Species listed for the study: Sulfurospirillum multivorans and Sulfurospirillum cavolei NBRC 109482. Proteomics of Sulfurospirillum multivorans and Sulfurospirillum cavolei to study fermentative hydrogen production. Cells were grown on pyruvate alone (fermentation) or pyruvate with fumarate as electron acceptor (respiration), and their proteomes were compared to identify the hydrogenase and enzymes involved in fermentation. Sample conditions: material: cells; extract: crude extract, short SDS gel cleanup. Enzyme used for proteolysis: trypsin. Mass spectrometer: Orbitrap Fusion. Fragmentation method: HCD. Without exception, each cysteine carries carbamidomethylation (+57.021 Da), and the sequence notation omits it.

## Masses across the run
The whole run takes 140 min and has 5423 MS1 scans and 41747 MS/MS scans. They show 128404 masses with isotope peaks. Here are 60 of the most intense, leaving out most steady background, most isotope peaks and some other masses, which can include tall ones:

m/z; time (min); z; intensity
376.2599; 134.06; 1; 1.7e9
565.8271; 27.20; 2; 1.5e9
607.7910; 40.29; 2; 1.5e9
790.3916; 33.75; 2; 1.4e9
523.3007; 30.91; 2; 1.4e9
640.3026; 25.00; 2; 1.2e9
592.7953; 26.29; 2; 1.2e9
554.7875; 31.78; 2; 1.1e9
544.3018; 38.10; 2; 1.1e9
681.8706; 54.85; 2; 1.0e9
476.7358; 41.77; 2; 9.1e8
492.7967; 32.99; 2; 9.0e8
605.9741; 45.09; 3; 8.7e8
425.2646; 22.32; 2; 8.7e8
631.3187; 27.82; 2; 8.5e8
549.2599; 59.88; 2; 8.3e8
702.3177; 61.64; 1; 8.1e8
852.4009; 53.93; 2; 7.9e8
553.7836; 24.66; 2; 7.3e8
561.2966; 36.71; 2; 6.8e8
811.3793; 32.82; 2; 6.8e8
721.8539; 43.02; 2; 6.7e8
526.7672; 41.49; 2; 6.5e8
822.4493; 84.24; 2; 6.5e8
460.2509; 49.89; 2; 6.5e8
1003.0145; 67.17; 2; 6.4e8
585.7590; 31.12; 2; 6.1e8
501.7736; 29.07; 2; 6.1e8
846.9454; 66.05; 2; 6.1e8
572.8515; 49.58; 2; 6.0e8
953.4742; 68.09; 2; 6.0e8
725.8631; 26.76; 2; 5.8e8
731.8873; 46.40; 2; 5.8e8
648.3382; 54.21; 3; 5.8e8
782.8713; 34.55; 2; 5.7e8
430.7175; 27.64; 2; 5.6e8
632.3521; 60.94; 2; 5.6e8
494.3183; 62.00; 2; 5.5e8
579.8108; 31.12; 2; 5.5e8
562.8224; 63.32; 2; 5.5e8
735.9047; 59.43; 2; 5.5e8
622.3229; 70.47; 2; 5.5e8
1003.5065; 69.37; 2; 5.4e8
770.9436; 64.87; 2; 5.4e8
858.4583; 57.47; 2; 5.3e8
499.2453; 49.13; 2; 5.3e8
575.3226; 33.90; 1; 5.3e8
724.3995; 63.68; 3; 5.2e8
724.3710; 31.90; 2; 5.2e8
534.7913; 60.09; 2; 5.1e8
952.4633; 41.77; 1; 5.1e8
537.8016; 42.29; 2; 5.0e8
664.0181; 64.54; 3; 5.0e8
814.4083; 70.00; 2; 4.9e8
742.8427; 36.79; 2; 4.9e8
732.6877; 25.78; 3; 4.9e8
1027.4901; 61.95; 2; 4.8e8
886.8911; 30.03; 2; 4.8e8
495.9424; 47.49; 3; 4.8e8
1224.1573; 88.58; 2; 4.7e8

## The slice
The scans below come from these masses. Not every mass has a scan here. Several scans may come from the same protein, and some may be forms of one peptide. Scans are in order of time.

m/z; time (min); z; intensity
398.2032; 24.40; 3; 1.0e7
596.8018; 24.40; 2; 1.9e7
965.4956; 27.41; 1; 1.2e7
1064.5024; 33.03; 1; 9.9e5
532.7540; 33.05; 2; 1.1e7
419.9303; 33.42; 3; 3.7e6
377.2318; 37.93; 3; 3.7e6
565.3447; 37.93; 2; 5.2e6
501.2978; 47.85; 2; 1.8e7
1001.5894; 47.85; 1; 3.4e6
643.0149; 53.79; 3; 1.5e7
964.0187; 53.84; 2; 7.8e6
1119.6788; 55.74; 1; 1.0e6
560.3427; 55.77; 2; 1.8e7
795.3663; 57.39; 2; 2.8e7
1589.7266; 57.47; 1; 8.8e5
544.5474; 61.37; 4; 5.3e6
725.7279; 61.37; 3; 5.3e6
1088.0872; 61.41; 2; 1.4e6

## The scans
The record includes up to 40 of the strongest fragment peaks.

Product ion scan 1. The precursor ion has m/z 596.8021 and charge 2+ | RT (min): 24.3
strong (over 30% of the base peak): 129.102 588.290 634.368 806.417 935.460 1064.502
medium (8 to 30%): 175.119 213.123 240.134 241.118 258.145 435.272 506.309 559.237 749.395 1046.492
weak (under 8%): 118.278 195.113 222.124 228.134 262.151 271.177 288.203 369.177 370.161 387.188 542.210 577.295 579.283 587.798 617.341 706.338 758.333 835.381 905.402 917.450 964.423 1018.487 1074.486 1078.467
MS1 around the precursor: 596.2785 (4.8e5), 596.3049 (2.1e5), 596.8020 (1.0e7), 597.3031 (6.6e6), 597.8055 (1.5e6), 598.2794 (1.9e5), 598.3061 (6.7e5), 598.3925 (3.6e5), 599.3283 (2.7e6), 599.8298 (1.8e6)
ID: KEEGDQAFLR
P(correct): 0.99
Other possibilities: none in contention
From: Aconitate hydratase B (acnB, A0AA86AM91)
Interpreted peaks: y1 = 175.119; b2-H2O = 240.134; b2-NH3 = 241.118; b2 = 258.145; y2-NH3 = 271.177; y2 = 288.203; b3-H2O = 369.177; b3-NH3 = 370.161; b3 = 387.188; y3 = 435.272; y4 = 506.309; b5-NH3 = 542.210; b5 = 559.237; prec-H2O++ = 587.798; prec-NH3++ = 588.290; y5-NH3 = 617.341; y5 = 634.368; y6 = 749.395; b7 = 758.333; y7 = 806.417; b8 = 905.402; y8-H2O = 917.450; y8 = 935.460; b9 = 1018.487; y9-H2O = 1046.492; y9 = 1064.502

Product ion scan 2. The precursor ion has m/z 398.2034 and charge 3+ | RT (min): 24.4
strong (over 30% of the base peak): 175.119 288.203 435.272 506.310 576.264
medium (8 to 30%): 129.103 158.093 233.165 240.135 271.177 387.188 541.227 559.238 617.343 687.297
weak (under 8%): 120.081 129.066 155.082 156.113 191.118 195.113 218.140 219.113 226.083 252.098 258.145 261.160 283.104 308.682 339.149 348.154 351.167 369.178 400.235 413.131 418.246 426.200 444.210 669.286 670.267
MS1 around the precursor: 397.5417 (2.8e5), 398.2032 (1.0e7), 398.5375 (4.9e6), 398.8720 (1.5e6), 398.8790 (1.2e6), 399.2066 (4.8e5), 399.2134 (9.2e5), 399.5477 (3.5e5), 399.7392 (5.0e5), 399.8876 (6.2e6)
Same neutral mass as scan 1, in a different charge state and at about the same time. Shared peaks include that scan's b2, b3, b5, y1, y2, y3 and y4.
ID: KEEGDQAFLR
P(correct): 0.99
Other possibilities: none in contention
From: Aconitate hydratase B (acnB, A0AA86AM91)
Interpreted peaks: imm(F) = 120.081; y1-NH3 = 158.093; y1 = 175.119; int. AF-CO = 191.118; y3++ = 218.140; int. AF = 219.113; int. FL-CO = 233.165; b2-H2O = 240.135; b2 = 258.145; int. FL = 261.160; y2-NH3 = 271.177; y2 = 288.203; b3-H2O = 369.178; b3 = 387.188; y3-NH3 = 418.246; b4-H2O = 426.200; y3 = 435.272; b4 = 444.210; y4 = 506.310; b5-H2O = 541.227; b5 = 559.238; y5-NH3 = 617.343; b6-H2O = 669.286; b6-NH3 = 670.267; b6 = 687.297

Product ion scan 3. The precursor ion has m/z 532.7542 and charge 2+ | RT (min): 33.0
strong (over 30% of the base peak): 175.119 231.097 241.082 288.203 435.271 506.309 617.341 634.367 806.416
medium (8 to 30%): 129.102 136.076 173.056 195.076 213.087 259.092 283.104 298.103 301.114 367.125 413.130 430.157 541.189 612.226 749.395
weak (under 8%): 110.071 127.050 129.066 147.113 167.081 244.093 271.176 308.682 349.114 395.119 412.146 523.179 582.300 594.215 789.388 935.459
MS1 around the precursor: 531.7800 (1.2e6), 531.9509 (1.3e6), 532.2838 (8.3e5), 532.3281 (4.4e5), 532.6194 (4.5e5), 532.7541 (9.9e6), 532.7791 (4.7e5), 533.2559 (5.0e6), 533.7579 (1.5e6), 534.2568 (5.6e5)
Against scan 2, the neutral mass is about 128.09 Da lighter. Shared peaks include scan 2's y1, y2, y3 and y4. Moved by the same mass: that scan's b3 to 259.092 (b2 here).
ID: EEGDQAFLR
P(correct): 0.99
Other possibilities: none in contention
From: Aconitate hydratase B (acnB, A0AA86AM91)
Interpreted peaks: int. GD = 173.056; y1 = 175.119; a2 = 231.097; b2-H2O = 241.082; int. DQ = 244.093; b2 = 259.092; y2-NH3 = 271.176; y2 = 288.203; b3-H2O = 298.103; int. GDQ = 301.114; b4-H2O = 413.130; int. EGDQ = 430.157; y3 = 435.271; y4 = 506.309; b5-H2O = 541.189; b6-H2O = 612.226; y5-NH3 = 617.341; y5 = 634.367; y6 = 749.395; y7-NH3 = 789.388; y7 = 806.416; y8 = 935.459

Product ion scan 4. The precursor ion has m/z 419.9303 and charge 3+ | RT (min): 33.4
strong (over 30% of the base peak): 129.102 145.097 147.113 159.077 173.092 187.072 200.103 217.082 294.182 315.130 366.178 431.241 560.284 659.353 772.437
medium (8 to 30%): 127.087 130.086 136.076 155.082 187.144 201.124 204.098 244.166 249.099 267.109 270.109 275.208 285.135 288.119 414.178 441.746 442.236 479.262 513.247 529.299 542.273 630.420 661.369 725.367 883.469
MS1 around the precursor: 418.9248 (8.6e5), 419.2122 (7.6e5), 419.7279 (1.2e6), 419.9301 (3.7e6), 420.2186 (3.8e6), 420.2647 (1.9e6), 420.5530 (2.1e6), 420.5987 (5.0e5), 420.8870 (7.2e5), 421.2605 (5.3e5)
ID: KTAEVVELLKK
P(correct): 0.90
Other possibilities: none in contention
From: Aconitate hydratase B (acnB, A0AA86AM91)
Interpreted peaks: y1-H2O = 129.102; y1-NH3 = 130.086; y1 = 147.113; y2 = 275.208; b5 = 529.299; y5 = 630.420

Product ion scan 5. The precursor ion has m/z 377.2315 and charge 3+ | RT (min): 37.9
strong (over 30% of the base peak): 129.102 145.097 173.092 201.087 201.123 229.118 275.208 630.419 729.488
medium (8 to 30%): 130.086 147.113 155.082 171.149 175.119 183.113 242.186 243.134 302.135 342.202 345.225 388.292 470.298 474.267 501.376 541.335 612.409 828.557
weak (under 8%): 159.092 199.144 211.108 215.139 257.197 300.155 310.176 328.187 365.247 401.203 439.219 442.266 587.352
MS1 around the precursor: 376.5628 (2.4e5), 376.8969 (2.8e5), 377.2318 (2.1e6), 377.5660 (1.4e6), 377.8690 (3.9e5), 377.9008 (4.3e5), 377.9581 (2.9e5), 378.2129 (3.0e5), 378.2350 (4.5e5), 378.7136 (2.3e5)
Relative to scan 4, the neutral mass is about 128.10 Da lighter. The peaks in common include that scan's y1, y2 and y5. Shifted by that mass: scan 4's b5 to 401.203 (b4 here).
ID: TAEVVELLKK
P(correct): 0.99
Other possibilities: none in contention
From: Aconitate hydratase B (acnB, A0AA86AM91)
Interpreted peaks: y1-H2O = 129.102; y1-NH3 = 130.086; a2 = 145.097; y1 = 147.113; b2-H2O = 155.082; int. VV-CO = 171.149; b2 = 173.092; int. VV = 199.144; int. AE = 201.087; int. EV-CO = 201.123; int. EV-H2O = 211.108; int. EL-CO = 215.139; int. EV = 229.118; int. LK = 242.186; int. EL = 243.134; y2-H2O = 257.197; y2 = 275.208; int. AEV = 300.155; b3 = 302.135; int. EVV-H2O = 310.176; int. EVV = 328.187; int. VEL = 342.202; y6++ = 365.247; y3 = 388.292; b4 = 401.203; y8-H2O++ = 470.298; y4 = 501.376; y5-H2O = 612.409; y5 = 630.419; y6 = 729.488; y7 = 828.557

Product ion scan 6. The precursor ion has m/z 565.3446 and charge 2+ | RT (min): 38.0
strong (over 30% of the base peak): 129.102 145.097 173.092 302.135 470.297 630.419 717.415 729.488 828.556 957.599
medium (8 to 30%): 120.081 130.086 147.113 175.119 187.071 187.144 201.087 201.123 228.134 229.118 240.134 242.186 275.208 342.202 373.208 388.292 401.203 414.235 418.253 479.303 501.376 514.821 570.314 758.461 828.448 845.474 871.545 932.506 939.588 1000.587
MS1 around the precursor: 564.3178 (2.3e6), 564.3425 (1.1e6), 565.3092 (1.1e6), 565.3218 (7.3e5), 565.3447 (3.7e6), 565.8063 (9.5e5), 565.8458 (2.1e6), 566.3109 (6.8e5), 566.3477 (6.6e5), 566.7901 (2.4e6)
The same neutral mass as scan 5, at another charge and at about the same time. The peaks in common include scan 5's b4, y1, y2, y3, y4, y5, y6 and y7.
ID: TAEVVELLKK
P(correct): 0.99
Other possibilities: none in contention
From: Aconitate hydratase B (acnB, A0AA86AM91)
Interpreted peaks: y1-H2O = 129.102; y1-NH3 = 130.086; a2 = 145.097; y1 = 147.113; b2 = 173.092; int. AE = 201.087; int. EV-CO = 201.123; int. EV = 229.118; int. LK = 242.186; y2 = 275.208; b3 = 302.135; int. VEL = 342.202; a4 = 373.208; y3 = 388.292; b4 = 401.203; y8-H2O++ = 470.297; y8++ = 479.303; y4 = 501.376; y9++ = 514.821; y5 = 630.419; y6 = 729.488; y7 = 828.556; y8-H2O = 939.588; y8 = 957.599

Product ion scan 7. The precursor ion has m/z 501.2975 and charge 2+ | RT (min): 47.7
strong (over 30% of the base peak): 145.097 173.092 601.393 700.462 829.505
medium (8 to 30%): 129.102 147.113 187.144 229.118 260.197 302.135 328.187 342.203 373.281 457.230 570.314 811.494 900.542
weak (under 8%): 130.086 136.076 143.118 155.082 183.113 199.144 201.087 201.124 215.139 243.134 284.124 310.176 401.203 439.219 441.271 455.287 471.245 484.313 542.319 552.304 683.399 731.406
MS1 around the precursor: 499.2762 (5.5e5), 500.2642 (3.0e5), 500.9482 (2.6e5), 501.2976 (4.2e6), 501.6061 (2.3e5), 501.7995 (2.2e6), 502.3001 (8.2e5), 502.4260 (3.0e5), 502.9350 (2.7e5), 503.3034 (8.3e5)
Against scan 5, the neutral mass is about 128.09 Da lighter. Recurring here: that scan's b2, b3, b4 and y1. Shifted by that mass: that scan's y3 to 260.197 (y2 here), y4 to 373.281 (y3 here), y6 to 601.393 (y5 here), y7 to 700.462 (y6 here).
ID: TAEVVELLK
P(correct): 0.99
Other possibilities: none in contention
From: Aconitate hydratase B (acnB, A0AA86AM91)
Interpreted peaks: y1-H2O = 129.102; y1-NH3 = 130.086; a2 = 145.097; y1 = 147.113; b2-H2O = 155.082; b2 = 173.092; int. VV = 199.144; int. AE = 201.087; int. EV-CO = 201.124; int. EL-CO = 215.139; int. EV = 229.118; int. EL = 243.134; y2 = 260.197; b3-H2O = 284.124; b3 = 302.135; int. EVV-H2O = 310.176; int. EVV = 328.187; int. VEL = 342.203; y3 = 373.281; b4 = 401.203; int. VVEL = 441.271; int. VELL = 455.287; int. EVVE = 457.230; y4-H2O = 484.313; y5 = 601.393; y6 = 700.462; y7-H2O = 811.494; y7 = 829.505; y8 = 900.542

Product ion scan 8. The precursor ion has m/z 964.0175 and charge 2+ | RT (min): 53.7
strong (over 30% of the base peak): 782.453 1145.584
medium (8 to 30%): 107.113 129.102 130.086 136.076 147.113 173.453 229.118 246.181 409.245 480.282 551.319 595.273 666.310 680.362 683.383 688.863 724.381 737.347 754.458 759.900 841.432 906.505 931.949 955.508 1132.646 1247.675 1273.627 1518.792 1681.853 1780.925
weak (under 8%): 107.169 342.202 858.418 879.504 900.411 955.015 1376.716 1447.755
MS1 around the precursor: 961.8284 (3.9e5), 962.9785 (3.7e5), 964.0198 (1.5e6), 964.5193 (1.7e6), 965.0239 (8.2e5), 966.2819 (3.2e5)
ID: DLLANRVPPGVDEAAYVK
P(correct): 0.99
Other possibilities: none in contention
From: Aconitate hydratase B (acnB, A0AA86AM91)
Interpreted peaks: y1-H2O = 129.102; y1-NH3 = 130.086; imm(Y) = 136.076; y1 = 147.113; b2 = 229.118; y2 = 246.181; b3 = 342.202; y3 = 409.245; y4 = 480.282; y5 = 551.319; int. PPGVDE = 595.273; y6 = 680.362; b6 = 683.383; b13++ = 688.863; b14++ = 724.381; a7 = 754.458; b15++ = 759.900; b7 = 782.453; b16++ = 841.432; b8 = 879.504; y17++ = 906.505; prec-H2O++ = 955.015; prec-NH3++ = 955.508; b11 = 1132.646; y11 = 1145.584; b12 = 1247.675; b13 = 1376.716; b14 = 1447.755; b15 = 1518.792; b16 = 1681.853; b17 = 1780.925

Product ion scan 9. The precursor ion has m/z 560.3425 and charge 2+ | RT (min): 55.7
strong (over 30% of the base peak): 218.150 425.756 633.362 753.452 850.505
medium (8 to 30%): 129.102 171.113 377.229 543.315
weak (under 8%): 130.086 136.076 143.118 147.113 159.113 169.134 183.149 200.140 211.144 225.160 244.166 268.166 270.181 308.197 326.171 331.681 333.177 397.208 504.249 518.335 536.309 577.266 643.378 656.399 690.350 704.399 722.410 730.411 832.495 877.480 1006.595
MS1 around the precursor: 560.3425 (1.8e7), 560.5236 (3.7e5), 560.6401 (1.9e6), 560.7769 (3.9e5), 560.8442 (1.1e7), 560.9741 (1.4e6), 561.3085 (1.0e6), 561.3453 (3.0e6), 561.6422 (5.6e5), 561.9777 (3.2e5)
ID: LGVPPLPLDAK
P(correct): 0.99
Other possibilities: none in contention
From: Aconitate hydratase B (acnB, A0AA86AM91)
Interpreted peaks: y1-H2O = 129.102; y1-NH3 = 130.086; a2 = 143.118; y1 = 147.113; b2 = 171.113; int. PL-CO = 183.149; y2-H2O = 200.140; int. PL = 211.144; y2 = 218.150; b3 = 270.181; int. PPL = 308.197; int. PLD = 326.171; y3 = 333.177; y7++ = 377.229; int. PLDA = 397.208; y8++ = 425.756; int. PPLPL = 518.335; int. PLPLD = 536.309; y5 = 543.315; int. PPLPLD = 633.362; y6 = 656.399; y7 = 753.452; y8-H2O = 832.495; y8 = 850.505; y10 = 1006.595
Likely interfering peptide: SVKDM[+15.9949]ILFSATNLPK, charge 3, m/z 560.64; its peaks: y2 = 244.166; b5 = 577.266; y6 = 643.378; b6 = 690.350; y7 = 730.411; y8 = 877.480

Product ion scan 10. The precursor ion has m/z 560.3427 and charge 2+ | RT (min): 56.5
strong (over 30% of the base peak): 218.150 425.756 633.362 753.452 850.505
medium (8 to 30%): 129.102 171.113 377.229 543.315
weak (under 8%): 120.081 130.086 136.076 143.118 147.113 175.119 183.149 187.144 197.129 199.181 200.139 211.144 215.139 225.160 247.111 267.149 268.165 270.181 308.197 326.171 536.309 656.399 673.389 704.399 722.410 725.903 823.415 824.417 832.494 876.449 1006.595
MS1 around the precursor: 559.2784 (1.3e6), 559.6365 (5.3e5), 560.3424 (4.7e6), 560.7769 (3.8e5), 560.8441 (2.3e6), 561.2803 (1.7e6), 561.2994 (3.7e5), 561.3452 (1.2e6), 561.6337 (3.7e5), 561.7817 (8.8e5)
Same precursor as scan 9. Shared peaks include scan 9's y2, y5, y6, y7, y7++, y8, y8++ and y10.
ID: LGVPPLPLDAK
P(correct): 0.99
Other possibilities: none in contention
From: Aconitate hydratase B (acnB, A0AA86AM91)
Interpreted peaks: y1-H2O = 129.102; y1-NH3 = 130.086; a2 = 143.118; y1 = 147.113; b2 = 171.113; int. PL-CO = 183.149; int. VP = 197.129; y2-H2O = 200.139; int. PL = 211.144; y2 = 218.150; b3 = 270.181; int. PPL = 308.197; int. PLD = 326.171; y7++ = 377.229; y8++ = 425.756; int. PLPLD = 536.309; y5 = 543.315; int. PPLPLD = 633.362; y6 = 656.399; y7 = 753.452; y8-H2O = 832.494; y8 = 850.505; y10 = 1006.595

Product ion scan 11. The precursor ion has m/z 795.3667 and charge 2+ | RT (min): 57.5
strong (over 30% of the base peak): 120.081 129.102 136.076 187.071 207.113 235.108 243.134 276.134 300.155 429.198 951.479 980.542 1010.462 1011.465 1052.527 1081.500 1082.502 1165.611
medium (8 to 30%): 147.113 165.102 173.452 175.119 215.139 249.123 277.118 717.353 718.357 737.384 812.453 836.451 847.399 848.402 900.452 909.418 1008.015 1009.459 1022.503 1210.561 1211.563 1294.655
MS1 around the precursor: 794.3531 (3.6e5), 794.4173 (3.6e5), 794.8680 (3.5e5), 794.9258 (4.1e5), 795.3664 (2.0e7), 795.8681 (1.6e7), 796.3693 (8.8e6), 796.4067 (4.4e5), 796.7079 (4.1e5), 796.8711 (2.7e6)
ID: SFFQAYEAEVNER
P(correct): 0.90
Other possibilities: none in contention
From: Aconitate hydratase B (acnB, A0AA86AM91)
Interpreted peaks: imm(F) = 120.081; imm(Y) = 136.076; y1 = 175.119; a2 = 207.113; b2 = 235.108; int. AEV = 300.155; int. EAEV = 429.198; y6 = 717.353; y8 = 1009.459

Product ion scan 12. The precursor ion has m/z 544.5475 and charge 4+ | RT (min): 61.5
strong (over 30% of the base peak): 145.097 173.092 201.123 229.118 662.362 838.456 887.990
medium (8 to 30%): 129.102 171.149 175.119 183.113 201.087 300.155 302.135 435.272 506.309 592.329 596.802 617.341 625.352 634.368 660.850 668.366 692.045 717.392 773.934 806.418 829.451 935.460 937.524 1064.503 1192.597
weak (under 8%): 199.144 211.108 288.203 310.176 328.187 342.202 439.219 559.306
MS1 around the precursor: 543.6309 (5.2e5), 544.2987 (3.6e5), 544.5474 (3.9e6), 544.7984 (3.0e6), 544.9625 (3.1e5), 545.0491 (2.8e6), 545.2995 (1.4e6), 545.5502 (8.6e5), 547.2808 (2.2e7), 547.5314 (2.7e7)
Against scan 1, this peptide measures about 982.57 Da heavier. Recurring here: scan 1's y1, y2, y3, y4, y5, y7, y8 and y9.
ID: TAEVVELLKKEEGDQAFLR
P(correct): 0.99
Other possibilities: none in contention
From: Aconitate hydratase B (acnB, A0AA86AM91)
Interpreted peaks: a2 = 145.097; int. VV-CO = 171.149; b2 = 173.092; y1 = 175.119; int. VV = 199.144; int. AE = 201.087; int. EV-CO = 201.123; int. EV-H2O = 211.108; int. EV = 229.118; y2 = 288.203; int. AEV = 300.155; b3 = 302.135; int. EVV-H2O = 310.176; int. EVV = 328.187; int. VEL = 342.202; y3 = 435.272; y4 = 506.309; y14+++ = 559.306; y15+++ = 592.329; y10++ = 596.802; y5-NH3 = 617.341; y16+++ = 625.352; y5 = 634.368; y11++ = 660.850; y17+++ = 668.366; y18+++ = 692.045; y12++ = 717.392; y13++ = 773.934; y7 = 806.418; y14-H2O++ = 829.451; y14++ = 838.456; y15++ = 887.990; y8 = 935.460; y16++ = 937.524; y9 = 1064.503; y10 = 1192.597

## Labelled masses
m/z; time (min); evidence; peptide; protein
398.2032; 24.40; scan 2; KEEGDQAFLR; acnB
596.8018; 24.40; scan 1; KEEGDQAFLR; acnB
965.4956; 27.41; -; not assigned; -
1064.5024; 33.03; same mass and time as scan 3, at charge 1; EEGDQAFLR; acnB
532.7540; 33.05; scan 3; EEGDQAFLR; acnB
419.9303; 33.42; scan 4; KTAEVVELLKK; acnB
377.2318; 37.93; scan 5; TAEVVELLKK; acnB
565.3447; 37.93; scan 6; TAEVVELLKK; acnB
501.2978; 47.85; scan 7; TAEVVELLK; acnB
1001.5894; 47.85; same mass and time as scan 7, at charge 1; TAEVVELLK; acnB
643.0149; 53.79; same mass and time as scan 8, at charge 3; DLLANRVPPGVDEAAYVK; acnB
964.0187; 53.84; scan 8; DLLANRVPPGVDEAAYVK; acnB
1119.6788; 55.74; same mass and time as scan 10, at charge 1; LGVPPLPLDAK; acnB
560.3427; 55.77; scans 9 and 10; LGVPPLPLDAK; acnB
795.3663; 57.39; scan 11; SFFQAYEAEVNER; acnB
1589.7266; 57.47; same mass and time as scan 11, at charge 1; SFFQAYEAEVNER; acnB
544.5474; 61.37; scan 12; TAEVVELLKKEEGDQAFLR; acnB
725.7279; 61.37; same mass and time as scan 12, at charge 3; TAEVVELLKKEEGDQAFLR; acnB
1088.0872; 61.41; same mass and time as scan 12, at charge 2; TAEVVELLKKEEGDQAFLR; acnB

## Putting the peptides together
- Scans 1, 2, 3, 4, 5, 6, 7, 8, 9, 10, 11 and 12: 9 peptides of Aconitate hydratase B (acnB, A0AA86AM91). These scans cover residues 2-14 and 17-65 of its 852 residues.